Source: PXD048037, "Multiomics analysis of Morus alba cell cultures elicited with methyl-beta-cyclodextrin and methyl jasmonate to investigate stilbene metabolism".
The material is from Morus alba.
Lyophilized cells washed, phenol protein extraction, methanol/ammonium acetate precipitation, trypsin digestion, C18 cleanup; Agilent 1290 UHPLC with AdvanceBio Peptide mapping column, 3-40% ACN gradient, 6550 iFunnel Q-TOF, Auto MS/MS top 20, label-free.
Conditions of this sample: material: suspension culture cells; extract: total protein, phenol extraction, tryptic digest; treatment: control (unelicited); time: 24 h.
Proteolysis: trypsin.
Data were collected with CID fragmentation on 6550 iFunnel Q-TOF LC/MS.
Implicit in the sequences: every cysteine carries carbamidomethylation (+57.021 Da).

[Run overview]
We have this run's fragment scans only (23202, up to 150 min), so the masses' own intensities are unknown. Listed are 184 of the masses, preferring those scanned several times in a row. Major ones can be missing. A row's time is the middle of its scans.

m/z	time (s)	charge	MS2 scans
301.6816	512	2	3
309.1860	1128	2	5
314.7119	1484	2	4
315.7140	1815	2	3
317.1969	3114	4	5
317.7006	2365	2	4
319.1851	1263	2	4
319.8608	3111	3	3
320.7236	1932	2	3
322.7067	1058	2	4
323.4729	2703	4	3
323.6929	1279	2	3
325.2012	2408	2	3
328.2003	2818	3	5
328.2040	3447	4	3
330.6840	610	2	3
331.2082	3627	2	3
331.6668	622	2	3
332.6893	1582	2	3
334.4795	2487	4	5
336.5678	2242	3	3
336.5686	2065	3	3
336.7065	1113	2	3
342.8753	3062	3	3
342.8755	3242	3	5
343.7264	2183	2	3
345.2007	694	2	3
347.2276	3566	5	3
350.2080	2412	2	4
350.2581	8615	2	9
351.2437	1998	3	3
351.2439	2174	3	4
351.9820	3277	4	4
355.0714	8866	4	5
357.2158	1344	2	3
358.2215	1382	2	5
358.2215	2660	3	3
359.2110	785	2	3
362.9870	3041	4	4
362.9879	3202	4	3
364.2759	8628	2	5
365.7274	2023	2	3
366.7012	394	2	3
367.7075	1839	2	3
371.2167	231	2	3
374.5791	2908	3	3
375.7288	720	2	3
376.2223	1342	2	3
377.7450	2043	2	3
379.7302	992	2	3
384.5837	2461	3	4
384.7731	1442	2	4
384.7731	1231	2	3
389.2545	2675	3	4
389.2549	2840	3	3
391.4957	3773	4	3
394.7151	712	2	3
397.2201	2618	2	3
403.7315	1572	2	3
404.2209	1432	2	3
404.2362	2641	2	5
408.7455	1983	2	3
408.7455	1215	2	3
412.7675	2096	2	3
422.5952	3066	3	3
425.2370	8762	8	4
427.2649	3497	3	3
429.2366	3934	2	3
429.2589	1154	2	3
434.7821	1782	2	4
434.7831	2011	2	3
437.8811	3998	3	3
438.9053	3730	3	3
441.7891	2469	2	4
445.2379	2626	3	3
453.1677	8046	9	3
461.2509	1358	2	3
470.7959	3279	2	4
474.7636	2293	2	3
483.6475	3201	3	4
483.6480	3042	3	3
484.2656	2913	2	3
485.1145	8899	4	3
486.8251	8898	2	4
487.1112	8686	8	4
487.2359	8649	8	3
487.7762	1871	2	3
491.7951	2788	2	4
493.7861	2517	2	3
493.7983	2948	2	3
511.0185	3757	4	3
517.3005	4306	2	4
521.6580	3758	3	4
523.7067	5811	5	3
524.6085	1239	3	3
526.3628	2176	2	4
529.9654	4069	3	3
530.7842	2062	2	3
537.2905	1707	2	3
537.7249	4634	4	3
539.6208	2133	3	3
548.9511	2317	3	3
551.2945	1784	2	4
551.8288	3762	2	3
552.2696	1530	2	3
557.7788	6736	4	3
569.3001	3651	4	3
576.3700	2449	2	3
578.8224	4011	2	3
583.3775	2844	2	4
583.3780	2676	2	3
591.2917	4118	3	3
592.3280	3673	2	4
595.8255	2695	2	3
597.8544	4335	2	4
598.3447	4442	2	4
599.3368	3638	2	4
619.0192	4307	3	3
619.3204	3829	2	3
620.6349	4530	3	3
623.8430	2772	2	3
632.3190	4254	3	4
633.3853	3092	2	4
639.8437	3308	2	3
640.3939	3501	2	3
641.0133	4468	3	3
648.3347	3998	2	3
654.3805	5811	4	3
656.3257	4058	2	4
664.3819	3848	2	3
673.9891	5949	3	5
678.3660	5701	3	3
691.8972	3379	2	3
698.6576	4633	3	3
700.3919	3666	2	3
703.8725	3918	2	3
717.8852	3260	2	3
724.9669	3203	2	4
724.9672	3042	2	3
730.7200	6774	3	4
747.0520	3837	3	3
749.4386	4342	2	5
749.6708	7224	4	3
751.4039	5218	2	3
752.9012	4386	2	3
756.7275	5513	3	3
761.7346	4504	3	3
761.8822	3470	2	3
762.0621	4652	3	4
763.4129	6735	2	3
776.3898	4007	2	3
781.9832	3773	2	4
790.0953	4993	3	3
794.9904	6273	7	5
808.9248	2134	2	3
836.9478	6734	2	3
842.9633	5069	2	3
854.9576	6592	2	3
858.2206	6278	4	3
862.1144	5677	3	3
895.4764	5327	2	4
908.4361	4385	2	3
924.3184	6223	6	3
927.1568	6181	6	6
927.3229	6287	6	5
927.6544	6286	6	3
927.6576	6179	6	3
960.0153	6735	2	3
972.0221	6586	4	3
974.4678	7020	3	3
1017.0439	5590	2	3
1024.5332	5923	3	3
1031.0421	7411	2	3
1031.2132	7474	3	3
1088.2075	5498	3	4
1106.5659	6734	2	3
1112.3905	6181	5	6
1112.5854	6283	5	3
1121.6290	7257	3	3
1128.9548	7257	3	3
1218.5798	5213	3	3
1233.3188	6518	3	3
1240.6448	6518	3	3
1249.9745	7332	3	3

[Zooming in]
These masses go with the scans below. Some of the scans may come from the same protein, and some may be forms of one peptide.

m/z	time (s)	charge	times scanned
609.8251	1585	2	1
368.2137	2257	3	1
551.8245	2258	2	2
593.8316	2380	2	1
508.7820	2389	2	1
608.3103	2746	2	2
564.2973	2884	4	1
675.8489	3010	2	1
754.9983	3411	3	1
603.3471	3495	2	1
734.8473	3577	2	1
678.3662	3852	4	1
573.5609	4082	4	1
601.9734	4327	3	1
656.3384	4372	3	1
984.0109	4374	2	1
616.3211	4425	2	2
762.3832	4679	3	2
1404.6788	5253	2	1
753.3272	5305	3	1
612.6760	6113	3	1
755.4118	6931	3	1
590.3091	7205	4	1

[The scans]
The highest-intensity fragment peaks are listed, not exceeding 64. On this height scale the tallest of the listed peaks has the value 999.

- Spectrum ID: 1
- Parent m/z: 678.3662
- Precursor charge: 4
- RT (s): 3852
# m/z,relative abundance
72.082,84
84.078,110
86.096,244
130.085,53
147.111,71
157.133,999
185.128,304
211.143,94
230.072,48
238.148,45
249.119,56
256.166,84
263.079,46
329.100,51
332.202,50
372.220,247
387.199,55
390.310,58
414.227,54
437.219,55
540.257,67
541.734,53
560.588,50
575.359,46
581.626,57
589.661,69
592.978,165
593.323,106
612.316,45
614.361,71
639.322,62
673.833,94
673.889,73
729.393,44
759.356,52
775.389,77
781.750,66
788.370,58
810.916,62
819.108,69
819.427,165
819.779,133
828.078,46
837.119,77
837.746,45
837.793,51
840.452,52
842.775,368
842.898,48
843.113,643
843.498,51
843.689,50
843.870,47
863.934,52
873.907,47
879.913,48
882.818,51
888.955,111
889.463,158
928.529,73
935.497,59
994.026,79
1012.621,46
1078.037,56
Top hit: AIAIMSHPIPNTNDSHSVQVILPQK
How sure: 0.90
Assigned peaks: 147.111 y1, 372.220 y3, 840.452 y15(2+), 888.955 y16(2+), 592.978 y16(3+), 994.026 y18(2+), 819.108 y22(3+), 842.775 y23(3+), 185.128 b2, 256.166 b3, 130.085 y1-17, 157.133 a2, 211.143 PI internal, 72.082 Imm-V, 86.096 Imm-L/I, 843.113 y23(3+) iso1, 889.463 y16(2+) iso1

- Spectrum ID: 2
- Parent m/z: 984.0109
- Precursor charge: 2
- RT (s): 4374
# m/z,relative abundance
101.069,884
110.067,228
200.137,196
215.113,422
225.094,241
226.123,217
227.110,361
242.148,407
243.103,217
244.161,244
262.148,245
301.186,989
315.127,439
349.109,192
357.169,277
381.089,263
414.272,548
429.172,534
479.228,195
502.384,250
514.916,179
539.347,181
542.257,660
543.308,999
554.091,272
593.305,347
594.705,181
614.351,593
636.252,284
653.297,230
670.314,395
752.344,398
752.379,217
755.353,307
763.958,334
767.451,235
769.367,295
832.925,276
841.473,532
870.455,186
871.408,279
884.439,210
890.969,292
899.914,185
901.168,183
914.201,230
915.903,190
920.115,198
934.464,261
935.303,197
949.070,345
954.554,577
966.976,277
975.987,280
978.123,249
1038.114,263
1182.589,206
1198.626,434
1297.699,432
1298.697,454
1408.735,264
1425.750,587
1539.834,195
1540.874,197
Top hit: DAQNLQVDELNLAEIGPK
How sure: 0.99
Assigned peaks: 244.161 y2, 301.186 y3, 414.272 y4, 543.308 y5, 614.351 y6, 841.473 y8, 954.554 y9, 1198.626 y11, 1297.699 y12, 1425.750 y13, 890.969 y16(2+), 315.127 b3, 429.172 b4, 542.257 b5, 670.314 b6, 1408.735 y13-17, 653.297 b6-17, 752.344 b7-17, 242.148 LQ internal, 101.069 Imm-Q, 1298.697 y12 iso1

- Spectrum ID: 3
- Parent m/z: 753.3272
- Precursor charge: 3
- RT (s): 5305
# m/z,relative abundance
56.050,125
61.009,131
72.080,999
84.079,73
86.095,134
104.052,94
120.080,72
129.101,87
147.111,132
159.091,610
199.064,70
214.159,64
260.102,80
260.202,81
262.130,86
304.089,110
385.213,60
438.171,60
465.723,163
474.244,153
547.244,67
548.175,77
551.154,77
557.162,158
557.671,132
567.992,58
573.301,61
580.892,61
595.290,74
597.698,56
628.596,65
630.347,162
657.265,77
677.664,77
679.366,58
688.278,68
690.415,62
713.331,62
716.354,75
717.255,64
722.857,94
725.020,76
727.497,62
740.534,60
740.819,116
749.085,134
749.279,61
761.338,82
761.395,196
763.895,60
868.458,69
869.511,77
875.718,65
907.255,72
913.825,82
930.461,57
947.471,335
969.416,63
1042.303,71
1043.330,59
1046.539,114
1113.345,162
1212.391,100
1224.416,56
Top hit: DGMCSACEMAVVWMQNQIK
How sure: 0.99
Assigned peaks: 147.111 y1, 260.202 y2, 630.347 y5, 761.395 y6, 947.471 y7, 474.244 y7(2+), 1046.539 y8, 573.301 y9(2+), 304.089 b3, 551.154 b5, 1042.303 b9, 1113.345 b10, 1212.391 b11, 129.101 y1-18, 930.461 y7-17, 465.723 y7-17(2+), 969.416 y16-17(2+), 72.080 Imm-V, 86.095 Imm-L/I, 104.052 Imm-M, 159.091 Imm-W

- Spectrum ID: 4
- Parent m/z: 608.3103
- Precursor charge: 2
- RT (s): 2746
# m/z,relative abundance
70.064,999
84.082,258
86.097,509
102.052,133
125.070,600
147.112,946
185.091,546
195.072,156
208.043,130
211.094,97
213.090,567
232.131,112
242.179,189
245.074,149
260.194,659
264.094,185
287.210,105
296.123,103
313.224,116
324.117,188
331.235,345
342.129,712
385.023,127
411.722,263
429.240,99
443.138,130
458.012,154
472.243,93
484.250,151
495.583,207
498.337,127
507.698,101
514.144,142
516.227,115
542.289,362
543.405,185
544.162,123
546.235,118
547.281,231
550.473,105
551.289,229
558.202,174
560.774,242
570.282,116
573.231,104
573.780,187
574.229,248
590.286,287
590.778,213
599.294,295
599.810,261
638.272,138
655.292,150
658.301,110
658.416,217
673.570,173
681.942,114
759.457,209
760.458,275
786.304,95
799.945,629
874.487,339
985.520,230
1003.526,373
Top hit: DPEDTDIVALK
How sure: 0.99
Assigned peaks: 147.112 y1, 260.194 y2, 331.235 y3, 658.416 y6, 759.457 y7, 874.487 y8, 1003.526 y9, 213.090 b2, 342.129 b3, 558.202 b5, 786.304 b7, 313.224 y3-18, 429.240 y8-17(2+), 985.520 y9-18, 542.289 y10-17(2+), 324.117 b3-18, 185.091 a2, 599.294 parent-18(2+), 245.074 ED internal, 70.064 Imm-P, 84.082 Imm-K-17, 86.097 Imm-L/I

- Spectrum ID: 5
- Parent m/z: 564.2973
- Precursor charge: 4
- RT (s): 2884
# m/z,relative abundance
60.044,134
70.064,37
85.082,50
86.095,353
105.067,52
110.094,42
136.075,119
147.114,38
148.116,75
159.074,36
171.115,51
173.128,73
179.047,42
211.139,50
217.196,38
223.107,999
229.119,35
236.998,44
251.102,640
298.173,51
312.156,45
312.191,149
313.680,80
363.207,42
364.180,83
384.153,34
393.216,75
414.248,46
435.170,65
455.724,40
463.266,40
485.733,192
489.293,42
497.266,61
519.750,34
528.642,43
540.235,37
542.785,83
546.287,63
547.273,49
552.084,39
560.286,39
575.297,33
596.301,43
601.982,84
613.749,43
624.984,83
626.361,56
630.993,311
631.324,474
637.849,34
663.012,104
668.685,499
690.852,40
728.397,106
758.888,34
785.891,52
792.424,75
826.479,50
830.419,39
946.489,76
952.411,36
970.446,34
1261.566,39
Top hit: SYISGYQASKDDITVHAALSK
How sure: 0.90
Assigned peaks: 147.114 y1, 626.361 y6, 313.680 y6(2+), 826.479 y8, 728.397 y14(2+), 792.424 y15(2+), 601.982 y17(3+), 630.993 y18(3+), 668.685 y19(3+), 251.102 b2, 364.180 b3, 60.044 a1, 223.107 a2, 229.119 DI internal, 86.095 Imm-L/I, 136.075 Imm-Y, 631.324 y18(3+) iso1

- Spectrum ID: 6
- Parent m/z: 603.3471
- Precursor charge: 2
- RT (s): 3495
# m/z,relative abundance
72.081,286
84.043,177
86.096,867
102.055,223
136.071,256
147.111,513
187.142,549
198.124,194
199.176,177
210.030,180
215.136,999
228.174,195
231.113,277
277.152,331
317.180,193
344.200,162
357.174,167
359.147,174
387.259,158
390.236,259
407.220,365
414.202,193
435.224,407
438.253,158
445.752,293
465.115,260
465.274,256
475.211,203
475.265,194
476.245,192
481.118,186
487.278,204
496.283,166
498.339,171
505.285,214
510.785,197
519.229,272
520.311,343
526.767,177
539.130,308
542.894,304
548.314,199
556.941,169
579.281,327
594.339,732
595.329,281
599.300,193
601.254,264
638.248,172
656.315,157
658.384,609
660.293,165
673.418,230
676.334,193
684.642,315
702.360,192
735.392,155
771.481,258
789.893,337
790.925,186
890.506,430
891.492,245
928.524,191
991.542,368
Top hit: unknown

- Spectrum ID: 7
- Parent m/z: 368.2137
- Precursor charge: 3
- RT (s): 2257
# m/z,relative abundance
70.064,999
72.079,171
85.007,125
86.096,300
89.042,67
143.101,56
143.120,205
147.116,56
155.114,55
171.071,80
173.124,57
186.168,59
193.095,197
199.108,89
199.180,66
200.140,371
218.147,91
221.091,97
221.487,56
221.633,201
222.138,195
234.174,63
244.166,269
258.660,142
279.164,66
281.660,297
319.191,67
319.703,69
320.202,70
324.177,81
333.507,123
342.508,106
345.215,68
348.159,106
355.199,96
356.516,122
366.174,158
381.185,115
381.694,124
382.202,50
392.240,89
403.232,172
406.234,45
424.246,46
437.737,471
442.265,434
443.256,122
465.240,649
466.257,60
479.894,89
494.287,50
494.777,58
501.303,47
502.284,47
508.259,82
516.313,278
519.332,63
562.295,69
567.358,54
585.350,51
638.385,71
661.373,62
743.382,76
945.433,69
Top hit: HVEVPVPTPK
How sure: 0.99
Assigned peaks: 147.116 y1, 244.166 y2, 345.215 y3, 442.265 y4, 221.633 y4(2+), 638.385 y6, 319.703 y6(2+), 366.174 b3, 465.240 b4, 562.295 b5, 661.373 b6, 70.064 Imm-P, 72.079 Imm-V

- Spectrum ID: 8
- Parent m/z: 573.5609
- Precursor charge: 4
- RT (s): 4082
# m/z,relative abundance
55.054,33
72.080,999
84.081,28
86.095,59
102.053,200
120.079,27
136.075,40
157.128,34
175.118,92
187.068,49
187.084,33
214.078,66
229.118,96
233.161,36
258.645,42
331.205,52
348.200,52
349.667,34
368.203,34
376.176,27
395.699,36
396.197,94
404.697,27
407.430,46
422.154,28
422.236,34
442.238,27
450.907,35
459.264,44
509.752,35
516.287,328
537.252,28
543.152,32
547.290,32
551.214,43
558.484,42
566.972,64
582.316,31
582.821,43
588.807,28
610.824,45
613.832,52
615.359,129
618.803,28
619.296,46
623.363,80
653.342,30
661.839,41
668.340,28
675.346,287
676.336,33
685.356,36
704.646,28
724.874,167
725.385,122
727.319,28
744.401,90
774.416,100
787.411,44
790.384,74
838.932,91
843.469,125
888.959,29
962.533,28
Top hit: KFPHIPGTDVAGEVVEVGQGVR
How sure: 0.99
Assigned peaks: 175.118 y1, 331.205 y3, 459.264 y4, 516.287 y5, 258.645 y5(2+), 615.359 y6, 744.401 y7, 843.469 y8, 422.236 y8(2+), 623.363 b5, 582.316 b11(2+), 610.824 b12(2+), 675.346 b13(2+), 724.874 b14(2+), 774.416 b15(2+), 838.932 b16(2+), 442.238 y4-17, 229.118 EV internal, 348.200 PHI internal, 72.080 Imm-V, 84.081 Imm-K-17, 86.095 Imm-L/I, 120.079 Imm-F, 582.821 b11(2+) iso1

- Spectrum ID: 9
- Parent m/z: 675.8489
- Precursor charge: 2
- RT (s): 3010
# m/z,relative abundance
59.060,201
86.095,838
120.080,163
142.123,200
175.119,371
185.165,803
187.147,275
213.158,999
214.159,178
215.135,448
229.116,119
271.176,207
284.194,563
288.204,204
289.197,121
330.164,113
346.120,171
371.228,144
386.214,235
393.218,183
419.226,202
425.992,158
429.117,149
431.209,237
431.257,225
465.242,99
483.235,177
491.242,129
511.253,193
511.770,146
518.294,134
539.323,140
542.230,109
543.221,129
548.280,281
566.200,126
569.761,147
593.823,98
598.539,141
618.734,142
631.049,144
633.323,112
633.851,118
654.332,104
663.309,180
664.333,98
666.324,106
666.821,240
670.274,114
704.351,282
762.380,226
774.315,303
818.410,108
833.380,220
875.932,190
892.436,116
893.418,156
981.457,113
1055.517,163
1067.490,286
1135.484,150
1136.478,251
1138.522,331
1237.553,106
Top hit: IVASFEGNFPNR
How sure: 0.99
Assigned peaks: 175.119 y1, 386.214 y3, 833.380 y7, 1067.490 y9, 1138.522 y10, 569.761 y10(2+), 213.158 b2, 284.194 b3, 371.228 b4, 518.294 b5, 704.351 b7, 818.410 b8, 185.165 a2, 86.095 Imm-L/I, 120.080 Imm-F, 214.159 b2 iso1

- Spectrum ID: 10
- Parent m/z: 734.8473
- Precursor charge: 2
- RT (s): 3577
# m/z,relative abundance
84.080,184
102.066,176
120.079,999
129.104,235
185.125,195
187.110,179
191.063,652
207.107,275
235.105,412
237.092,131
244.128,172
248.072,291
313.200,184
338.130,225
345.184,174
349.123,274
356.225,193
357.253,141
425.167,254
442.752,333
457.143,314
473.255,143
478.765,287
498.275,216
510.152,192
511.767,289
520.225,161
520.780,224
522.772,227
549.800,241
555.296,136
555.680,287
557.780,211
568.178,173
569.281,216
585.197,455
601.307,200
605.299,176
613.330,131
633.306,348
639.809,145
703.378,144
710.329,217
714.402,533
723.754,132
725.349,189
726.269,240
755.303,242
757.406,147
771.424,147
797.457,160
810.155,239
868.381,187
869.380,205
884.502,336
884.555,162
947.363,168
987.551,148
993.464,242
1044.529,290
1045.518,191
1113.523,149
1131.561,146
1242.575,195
Top hit: KICAQIGLCSFDG
How sure: 0.99
Assigned peaks: 191.063 y2, 338.130 y3, 425.167 y4, 585.197 y5, 755.303 y7, 868.381 y8, 473.255 b4, 601.307 b5, 714.402 b6, 771.424 b7, 884.502 b8, 442.752 b8(2+), 1044.529 b9, 522.772 b9(2+), 1131.561 b10, 639.809 b11(2+), 557.780 b10-17(2+), 84.080 Imm-K-17, 120.079 Imm-F, 869.380 y8 iso1

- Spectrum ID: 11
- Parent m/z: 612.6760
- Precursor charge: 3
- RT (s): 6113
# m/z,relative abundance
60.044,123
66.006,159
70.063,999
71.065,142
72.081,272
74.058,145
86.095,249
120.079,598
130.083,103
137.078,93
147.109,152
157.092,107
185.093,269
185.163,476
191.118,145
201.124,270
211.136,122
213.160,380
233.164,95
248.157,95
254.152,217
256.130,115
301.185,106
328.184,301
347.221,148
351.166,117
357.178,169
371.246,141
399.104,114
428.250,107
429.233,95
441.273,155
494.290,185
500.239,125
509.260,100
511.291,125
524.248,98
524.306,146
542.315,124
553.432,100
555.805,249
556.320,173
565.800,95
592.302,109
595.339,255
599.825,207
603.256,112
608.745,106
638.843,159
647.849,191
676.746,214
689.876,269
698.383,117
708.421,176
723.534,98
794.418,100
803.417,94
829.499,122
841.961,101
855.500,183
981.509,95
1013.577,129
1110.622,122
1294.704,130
Top hit: VIDITPSPSAFLTFVTK
How sure: 0.99
Assigned peaks: 147.109 y1, 74.058 y1(2+), 248.157 y2, 347.221 y3, 494.290 y4, 595.339 y5, 708.421 y6, 855.500 y7, 428.250 y7(2+), 1013.577 y9, 1110.622 y10, 555.805 y10(2+), 1294.704 y12, 647.849 y12(2+), 698.383 y13(2+), 213.160 b2, 328.184 b3, 441.273 b4, 542.315 b5, 981.509 b10, 130.083 y1-17, 638.843 y12-18(2+), 689.876 y13-17(2+), 803.417 y15-18(2+), 524.306 b5-18, 185.163 a2, 185.093 PS internal, 201.124 VT internal, 256.130 PSA internal, 60.044 Imm-S, 70.063 Imm-P, 72.081 Imm-V, 86.095 Imm-L/I, 120.079 Imm-F

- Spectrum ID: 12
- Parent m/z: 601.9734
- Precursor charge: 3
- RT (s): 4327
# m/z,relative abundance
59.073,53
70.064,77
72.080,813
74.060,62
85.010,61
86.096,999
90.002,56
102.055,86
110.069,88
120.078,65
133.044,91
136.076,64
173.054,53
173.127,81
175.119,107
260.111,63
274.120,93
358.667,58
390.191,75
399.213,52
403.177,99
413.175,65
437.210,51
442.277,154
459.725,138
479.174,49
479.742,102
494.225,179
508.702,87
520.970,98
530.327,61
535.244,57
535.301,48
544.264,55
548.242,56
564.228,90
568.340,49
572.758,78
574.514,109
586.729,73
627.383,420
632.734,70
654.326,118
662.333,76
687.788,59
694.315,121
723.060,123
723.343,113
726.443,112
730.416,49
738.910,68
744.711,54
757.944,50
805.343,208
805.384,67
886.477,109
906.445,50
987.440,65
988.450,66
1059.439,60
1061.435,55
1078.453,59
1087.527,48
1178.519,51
Top hit: RDEFEQICVPILER
How sure: 0.99
Assigned peaks: 175.119 y1, 530.327 y4, 627.383 y5, 726.443 y6, 886.477 y7, 548.242 b4, 805.343 b6, 403.177 b6(2+), 459.725 b7(2+), 1078.453 b8, 1061.435 b8-17, 274.120 IC internal, 70.064 Imm-P, 72.080 Imm-V, 86.096 Imm-L/I, 102.055 Imm-E, 120.078 Imm-F

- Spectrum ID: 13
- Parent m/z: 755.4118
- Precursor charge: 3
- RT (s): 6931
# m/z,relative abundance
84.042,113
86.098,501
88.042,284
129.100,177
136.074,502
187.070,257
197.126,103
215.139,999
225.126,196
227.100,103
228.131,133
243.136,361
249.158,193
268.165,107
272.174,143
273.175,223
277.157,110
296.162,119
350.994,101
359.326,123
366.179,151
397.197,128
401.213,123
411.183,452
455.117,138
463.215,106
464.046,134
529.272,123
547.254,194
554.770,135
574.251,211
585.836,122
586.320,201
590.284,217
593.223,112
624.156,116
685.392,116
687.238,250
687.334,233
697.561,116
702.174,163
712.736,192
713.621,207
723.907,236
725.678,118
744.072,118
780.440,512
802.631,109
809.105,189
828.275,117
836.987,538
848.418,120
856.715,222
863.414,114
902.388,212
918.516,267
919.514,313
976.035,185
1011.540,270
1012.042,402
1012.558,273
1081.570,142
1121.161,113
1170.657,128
Top hit: ELADYIIYIIDVSAGDKIPR
How sure: 0.90
Assigned peaks: 272.174 y2, 685.392 y6, 1170.657 y11, 585.836 y11(2+), 723.907 y13(2+), 780.440 y14(2+), 836.987 y15(2+), 918.516 y16(2+), 976.035 y17(2+), 1011.540 y18(2+), 243.136 b2, 225.126 b2-18, 296.162 b3-18, 411.183 b4-18, 574.251 b5-18, 687.334 b6-18, 215.139 a2, 277.157 YI internal, 86.098 Imm-L/I, 136.074 Imm-Y, 1012.042 y18(2+) iso1

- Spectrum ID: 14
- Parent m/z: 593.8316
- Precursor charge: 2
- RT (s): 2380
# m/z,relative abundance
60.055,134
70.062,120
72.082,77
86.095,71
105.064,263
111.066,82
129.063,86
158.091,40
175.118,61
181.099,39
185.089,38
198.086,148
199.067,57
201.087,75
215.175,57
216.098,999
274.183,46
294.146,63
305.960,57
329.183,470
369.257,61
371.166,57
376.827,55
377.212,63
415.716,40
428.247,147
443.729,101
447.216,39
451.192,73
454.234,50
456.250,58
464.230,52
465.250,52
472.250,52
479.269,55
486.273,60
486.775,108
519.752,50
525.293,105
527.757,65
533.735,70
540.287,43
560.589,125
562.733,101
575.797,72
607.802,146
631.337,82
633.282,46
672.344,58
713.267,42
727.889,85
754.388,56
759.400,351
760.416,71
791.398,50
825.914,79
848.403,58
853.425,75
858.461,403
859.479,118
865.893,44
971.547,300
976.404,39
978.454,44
Top hit: SQIVQDELVR
How sure: 0.90
Assigned peaks: 175.118 y1, 274.183 y2, 631.337 y5, 759.400 y6, 858.461 y7, 971.547 y8, 486.273 y8(2+), 216.098 b2, 329.183 b3, 428.247 b4, 158.091 y1-17, 369.257 y3-18, 198.086 b2-18, 199.067 b2-17, 72.082 Imm-V, 86.095 Imm-L/I

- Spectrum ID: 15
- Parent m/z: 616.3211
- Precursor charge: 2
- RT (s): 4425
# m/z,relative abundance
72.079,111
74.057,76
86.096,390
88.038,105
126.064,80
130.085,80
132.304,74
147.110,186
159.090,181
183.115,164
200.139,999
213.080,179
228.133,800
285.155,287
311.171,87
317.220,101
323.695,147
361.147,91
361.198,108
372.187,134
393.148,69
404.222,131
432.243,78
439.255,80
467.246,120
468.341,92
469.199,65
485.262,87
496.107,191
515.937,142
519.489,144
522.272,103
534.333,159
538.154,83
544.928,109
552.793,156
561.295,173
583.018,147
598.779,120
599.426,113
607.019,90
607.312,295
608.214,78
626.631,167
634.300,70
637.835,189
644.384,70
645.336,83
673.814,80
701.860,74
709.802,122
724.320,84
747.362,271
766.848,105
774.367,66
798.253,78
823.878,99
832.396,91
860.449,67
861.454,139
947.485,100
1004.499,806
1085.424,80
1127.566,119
Top hit: NLGSLWEDLGK
How sure: 0.99
Assigned peaks: 147.110 y1, 317.220 y3, 432.243 y4, 561.295 y5, 747.362 y6, 860.449 y7, 947.485 y8, 1004.499 y9, 228.133 b2, 285.155 b3, 372.187 b4, 130.085 y1-17, 200.139 a2, 607.312 parent-18(2+), 86.096 Imm-L/I, 88.038 Imm-D, 159.090 Imm-W

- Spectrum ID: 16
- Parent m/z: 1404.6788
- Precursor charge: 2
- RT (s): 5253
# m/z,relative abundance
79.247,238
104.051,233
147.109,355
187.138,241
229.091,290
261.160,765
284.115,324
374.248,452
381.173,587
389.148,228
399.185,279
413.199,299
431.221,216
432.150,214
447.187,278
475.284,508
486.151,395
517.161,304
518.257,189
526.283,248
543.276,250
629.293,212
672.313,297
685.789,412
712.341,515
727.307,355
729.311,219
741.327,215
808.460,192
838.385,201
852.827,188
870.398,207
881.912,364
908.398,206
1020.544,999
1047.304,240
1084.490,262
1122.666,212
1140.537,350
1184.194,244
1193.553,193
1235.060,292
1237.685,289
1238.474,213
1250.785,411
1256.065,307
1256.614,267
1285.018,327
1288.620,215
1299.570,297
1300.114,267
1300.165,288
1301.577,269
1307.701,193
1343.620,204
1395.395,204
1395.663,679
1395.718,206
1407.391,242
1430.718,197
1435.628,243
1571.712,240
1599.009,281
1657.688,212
Top hit: LPSPMGESAVDCGSLSSLPDVSFTIGGK
How sure: 0.90
Assigned peaks: 261.160 y3, 374.248 y4, 475.284 y5, 808.460 y8, 1020.544 y10, 1307.701 y13, 526.283 b5, 712.341 b7, 870.398 b9, 1084.490 b11, 1301.577 b13, 1657.688 b17-18, 1395.663 parent-18(2+), 104.051 Imm-M

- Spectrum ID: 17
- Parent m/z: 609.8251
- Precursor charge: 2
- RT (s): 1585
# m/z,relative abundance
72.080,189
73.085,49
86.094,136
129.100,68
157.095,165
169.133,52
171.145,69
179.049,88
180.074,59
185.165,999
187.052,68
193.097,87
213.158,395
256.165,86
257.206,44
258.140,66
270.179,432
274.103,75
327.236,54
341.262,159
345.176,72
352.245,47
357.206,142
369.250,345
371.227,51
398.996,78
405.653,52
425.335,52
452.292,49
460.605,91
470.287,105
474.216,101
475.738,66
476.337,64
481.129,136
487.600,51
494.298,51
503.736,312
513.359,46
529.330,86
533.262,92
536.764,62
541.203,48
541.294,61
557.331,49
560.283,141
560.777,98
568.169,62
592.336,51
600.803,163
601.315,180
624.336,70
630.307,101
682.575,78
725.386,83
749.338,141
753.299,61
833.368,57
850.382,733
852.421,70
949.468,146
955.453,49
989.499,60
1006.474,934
Top hit: VIGVTSEGETAR
How sure: 0.99
Assigned peaks: 533.262 y5, 749.338 y7, 850.382 y8, 949.468 y9, 1006.474 y10, 503.736 y10(2+), 560.283 y11(2+), 213.158 b2, 270.179 b3, 369.250 b4, 470.287 b5, 557.331 b6, 833.368 y8-17, 452.292 b5-18, 725.386 b8-18, 955.453 b10-18, 185.165 a2, 529.330 a6, 600.803 parent-18(2+), 601.315 parent-17(2+), 129.100 GV-28 internal, 157.095 GV internal, 274.103 SEG internal, 345.176 GVTS internal, 371.227 IGVT internal, 72.080 Imm-V, 86.094 Imm-L/I

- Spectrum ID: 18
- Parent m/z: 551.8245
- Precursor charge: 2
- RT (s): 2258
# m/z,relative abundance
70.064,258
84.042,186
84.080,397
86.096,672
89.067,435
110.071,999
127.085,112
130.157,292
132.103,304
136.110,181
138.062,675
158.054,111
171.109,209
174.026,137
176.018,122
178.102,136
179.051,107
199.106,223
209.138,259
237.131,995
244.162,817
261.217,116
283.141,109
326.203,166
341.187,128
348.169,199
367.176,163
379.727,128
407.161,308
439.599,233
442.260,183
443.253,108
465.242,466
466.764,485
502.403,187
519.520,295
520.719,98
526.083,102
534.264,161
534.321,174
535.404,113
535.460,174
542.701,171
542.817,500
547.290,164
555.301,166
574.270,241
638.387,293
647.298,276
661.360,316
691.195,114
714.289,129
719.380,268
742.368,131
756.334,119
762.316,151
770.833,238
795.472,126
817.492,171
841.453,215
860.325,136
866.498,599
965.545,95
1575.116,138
The same neutral mass as scan 7, at another charge and at about the same time. Shared peaks include scan 7's b4, b6, y2, y4 and y6.
Top hit: HVEVPVPTPK
How sure: 0.85
Assigned peaks: 244.162 y2, 442.260 y4, 638.387 y6, 866.498 y8, 965.545 y9, 237.131 b2, 465.242 b4, 661.360 b6, 348.169 b3-18, 841.453 b8-18, 209.138 a2, 542.817 parent-18(2+), 70.064 Imm-P, 84.042 Imm-E-18, 84.080 Imm-K-17, 110.071 Imm-H

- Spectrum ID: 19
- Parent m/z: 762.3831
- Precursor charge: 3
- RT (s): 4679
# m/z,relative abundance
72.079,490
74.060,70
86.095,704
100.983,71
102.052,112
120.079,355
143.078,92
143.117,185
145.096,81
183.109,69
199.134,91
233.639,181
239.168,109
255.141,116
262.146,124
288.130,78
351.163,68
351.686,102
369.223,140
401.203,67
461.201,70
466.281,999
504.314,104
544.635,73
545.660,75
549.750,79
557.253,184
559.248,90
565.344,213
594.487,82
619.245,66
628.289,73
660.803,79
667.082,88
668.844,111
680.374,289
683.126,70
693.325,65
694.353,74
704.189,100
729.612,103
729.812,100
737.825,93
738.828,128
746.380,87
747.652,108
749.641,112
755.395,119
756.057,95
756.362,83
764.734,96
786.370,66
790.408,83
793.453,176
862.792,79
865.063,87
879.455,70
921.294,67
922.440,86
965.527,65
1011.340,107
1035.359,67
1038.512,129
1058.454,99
Top hit: VGEGDVAQCISGFTALDVPPPR
How sure: 0.90
Assigned peaks: 369.223 y3, 466.281 y4, 233.639 y4(2+), 565.344 y5, 680.374 y6, 793.453 y7, 965.527 y9, 557.253 b6, 628.289 b7, 756.362 b8, 255.141 y2-17, 401.203 TALD internal, 72.079 Imm-V, 74.060 Imm-T, 86.095 Imm-L/I, 120.079 Imm-F

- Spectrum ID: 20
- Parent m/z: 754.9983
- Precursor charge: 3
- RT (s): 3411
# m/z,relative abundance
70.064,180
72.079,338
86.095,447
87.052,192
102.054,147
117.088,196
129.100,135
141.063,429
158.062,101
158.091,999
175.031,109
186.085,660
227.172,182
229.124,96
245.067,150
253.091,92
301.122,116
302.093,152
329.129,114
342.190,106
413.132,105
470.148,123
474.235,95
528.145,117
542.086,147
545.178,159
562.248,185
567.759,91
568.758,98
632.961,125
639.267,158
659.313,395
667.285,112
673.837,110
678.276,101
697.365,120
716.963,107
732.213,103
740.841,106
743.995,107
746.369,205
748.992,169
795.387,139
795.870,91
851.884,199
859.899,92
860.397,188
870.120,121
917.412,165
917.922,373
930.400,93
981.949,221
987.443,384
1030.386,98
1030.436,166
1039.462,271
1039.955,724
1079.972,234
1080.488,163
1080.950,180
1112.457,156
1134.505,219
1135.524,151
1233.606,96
Top hit: NADEDEGGEIVFGGVDPDHYK
How sure: 0.99
Assigned peaks: 562.248 y4, 659.313 y5, 987.443 y9, 1134.505 y10, 567.759 y10(2+), 1233.606 y11, 673.837 y12(2+), 795.387 y15(2+), 859.899 y16(2+), 917.412 y17(2+), 981.949 y18(2+), 1039.462 y19(2+), 186.085 b2, 545.178 b5, 1030.386 b10, 129.100 y1-18, 1030.436 y19-18(2+), 413.132 b4-17, 528.145 b5-17, 1112.457 b11-17, 158.091 a2, 748.992 parent-18(3+), 253.091 DH internal, 70.064 Imm-P, 72.079 Imm-V, 86.095 Imm-L/I, 102.054 Imm-E, 860.397 y16(2+) iso1

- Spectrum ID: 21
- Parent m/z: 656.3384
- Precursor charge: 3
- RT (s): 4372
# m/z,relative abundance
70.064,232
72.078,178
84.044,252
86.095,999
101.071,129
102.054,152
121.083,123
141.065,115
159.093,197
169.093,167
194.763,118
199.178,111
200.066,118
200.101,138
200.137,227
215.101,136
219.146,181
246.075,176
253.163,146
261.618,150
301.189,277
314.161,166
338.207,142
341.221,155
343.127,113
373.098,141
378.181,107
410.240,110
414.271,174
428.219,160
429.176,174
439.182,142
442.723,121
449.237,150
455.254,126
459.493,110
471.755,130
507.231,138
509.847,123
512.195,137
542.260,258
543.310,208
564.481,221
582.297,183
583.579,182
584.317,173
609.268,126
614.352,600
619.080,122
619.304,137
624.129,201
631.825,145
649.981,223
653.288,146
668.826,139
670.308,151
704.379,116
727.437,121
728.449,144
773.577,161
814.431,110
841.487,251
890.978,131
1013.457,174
Same neutral mass as scan 2, at another charge and at about the same time. The peaks in common include scan 2's b5, b6, y3, y4, y5, y6, y8 and y16(2+).
Top hit: DAQNLQVDELNLAEIGPK
How sure: 0.99
Assigned peaks: 301.189 y3, 414.271 y4, 543.310 y5, 614.352 y6, 727.437 y7, 841.487 y8, 890.978 y16(2+), 429.176 b4, 542.260 b5, 670.308 b6, 1013.457 b9, 704.379 y13-18(2+), 653.288 b6-17, 341.221 LQV internal, 70.064 Imm-P, 72.078 Imm-V, 84.044 Imm-E-18, 86.095 Imm-L/I, 101.071 Imm-Q, 102.054 Imm-E

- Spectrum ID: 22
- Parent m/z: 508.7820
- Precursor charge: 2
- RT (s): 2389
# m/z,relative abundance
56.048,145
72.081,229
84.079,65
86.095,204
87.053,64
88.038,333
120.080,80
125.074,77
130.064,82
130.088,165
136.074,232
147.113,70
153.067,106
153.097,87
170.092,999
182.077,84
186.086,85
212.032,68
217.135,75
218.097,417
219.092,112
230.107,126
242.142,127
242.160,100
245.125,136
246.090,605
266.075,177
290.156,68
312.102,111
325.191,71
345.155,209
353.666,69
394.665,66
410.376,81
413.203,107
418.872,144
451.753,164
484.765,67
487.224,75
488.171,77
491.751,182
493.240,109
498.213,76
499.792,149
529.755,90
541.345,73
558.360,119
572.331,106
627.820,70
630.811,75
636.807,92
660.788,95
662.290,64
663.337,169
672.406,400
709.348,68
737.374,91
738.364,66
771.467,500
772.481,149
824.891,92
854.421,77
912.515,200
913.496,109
Top hit: NMVNQGLLK
How sure: 0.98
Assigned peaks: 147.113 y1, 558.360 y5, 672.406 y6, 771.467 y7, 451.753 y8(2+), 246.090 b2, 345.155 b3, 130.088 y1-17, 218.097 a2, 72.081 Imm-V, 84.079 Imm-K-17, 86.095 Imm-L/I

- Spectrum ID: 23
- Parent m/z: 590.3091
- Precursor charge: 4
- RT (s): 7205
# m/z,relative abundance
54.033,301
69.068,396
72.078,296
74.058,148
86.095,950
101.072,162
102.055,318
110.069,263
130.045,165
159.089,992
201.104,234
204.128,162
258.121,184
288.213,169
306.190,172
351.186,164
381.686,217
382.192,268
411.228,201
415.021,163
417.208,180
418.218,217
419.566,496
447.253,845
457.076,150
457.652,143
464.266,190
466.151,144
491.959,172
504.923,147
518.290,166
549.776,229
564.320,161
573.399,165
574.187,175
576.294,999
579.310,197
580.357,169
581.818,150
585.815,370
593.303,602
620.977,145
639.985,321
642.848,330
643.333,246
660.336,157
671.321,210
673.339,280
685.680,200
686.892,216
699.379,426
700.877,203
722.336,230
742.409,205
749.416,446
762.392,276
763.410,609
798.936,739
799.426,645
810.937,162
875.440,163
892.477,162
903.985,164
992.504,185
Top hit: HGVGIEEIVNHVLQAWEAATGK
How sure: 0.90
Assigned peaks: 447.253 y5, 576.294 y6, 762.392 y7, 381.686 y7(2+), 417.208 y8(2+), 464.266 b5, 593.303 b6, 722.336 b7, 418.218 b8(2+), 642.848 b12(2+), 699.379 b13(2+), 763.410 b14(2+), 798.936 b15(2+), 585.815 parent-18(4+), 258.121 AW internal, 72.078 Imm-V, 86.095 Imm-L/I, 101.072 Imm-Q, 102.055 Imm-E, 110.069 Imm-H, 159.089 Imm-W

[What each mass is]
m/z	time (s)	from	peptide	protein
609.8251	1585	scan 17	VIGVTSEGETAR	Guanosine nucleotide diphosphate dissociation inhibitor (W9RN40)
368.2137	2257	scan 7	HVEVPVPTPK	a variant or close relative of Putative quinone-oxidoreductase-like protein (W9RLQ1)
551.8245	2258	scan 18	HVEVPVPTPK	a variant or close relative of Putative quinone-oxidoreductase-like protein (W9RLQ1)
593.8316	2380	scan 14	SQIVQDELVR	dynamin GTPase (W9SHM5)
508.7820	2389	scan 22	NMVNQGLLK	Aspartic proteinase (W9RRG4)
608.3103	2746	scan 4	DPEDTDIVALK	Aspartic proteinase (W9RRG4)
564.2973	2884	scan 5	SYISGYQASKDDITVHAALSK	Elongation factor 1-delta (W9RY62)
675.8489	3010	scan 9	IVASFEGNFPNR	dynamin GTPase (W9SHM5)
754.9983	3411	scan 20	NADEDEGGEIVFGGVDPDHYK	Aspartic proteinase (W9RRG4)
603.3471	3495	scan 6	unknown	-
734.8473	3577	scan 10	KICAQIGLCSFDG	Aspartic proteinase (W9RRG4)
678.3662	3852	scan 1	AIAIMSHPIPNTNDSHSVQVILPQK	Guanosine nucleotide diphosphate dissociation inhibitor (W9RN40)
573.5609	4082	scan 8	KFPHIPGTDVAGEVVEVGQGVR	Putative quinone-oxidoreductase-like protein (W9RLQ1)
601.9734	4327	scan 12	RDEFEQICVPILER	Heat shock 70 kDa protein 15 (W9R6E1)
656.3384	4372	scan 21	DAQNLQVDELNLAEIGPK	diaminopimelate epimerase (W9REY5)
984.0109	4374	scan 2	DAQNLQVDELNLAEIGPK	diaminopimelate epimerase (W9REY5)
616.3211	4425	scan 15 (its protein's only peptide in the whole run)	NLGSLWEDLGK	Protein disulfide-isomerase 5-1 (W9RN46) (rests on one peptide)
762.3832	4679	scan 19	VGEGDVAQCISGFTALDVPPPR	Aspartic proteinase (W9RRG4)
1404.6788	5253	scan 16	LPSPMGESAVDCGSLSSLPDVSFTIGGK	Aspartic proteinase (W9RRG4)
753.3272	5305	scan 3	DGMCSACEMAVVWMQNQIK	Aspartic proteinase (W9RRG4)
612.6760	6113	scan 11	VIDITPSPSAFLTFVTK	Putative quinone-oxidoreductase-like protein (W9RLQ1)
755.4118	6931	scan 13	ELADYIIYIIDVSAGDKIPR	ureG
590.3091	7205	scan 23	HGVGIEEIVNHVLQAWEAATGK	ureG

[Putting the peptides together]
- Scans 1 and 17: 2 peptides of Guanosine nucleotide diphosphate dissociation inhibitor (L484_020326, W9RN40, Morus notabilis). These scans cover residues 274-285 and 309-333 of its 452 residues.
- Scans 3, 4, 10, 16, 19, 20 and 22: 7 peptides of Aspartic proteinase (L484_008067, W9RRG4, Morus notabilis). These scans cover residues 73-83, 216-224, 235-255, 348-360, 385-403, 422-449 and 462-483 of its 514 residues.
- Scans 7, 8, 11 and 18: 3 peptides of Putative quinone-oxidoreductase-like protein (L484_015814, W9RLQ1, Morus notabilis) or of its close relatives.
- Scans 9 and 14: 2 peptides of dynamin GTPase (L484_012638, W9SHM5, Morus notabilis). These scans cover residues 316-325 and 366-377 of its 925 residues.
- Scans 13 and 23: 2 peptides of Urease accessory protein G (ureG, B9A9C9, Morus alba). These scans cover residues 186-205 and 255-276 of its 279 residues.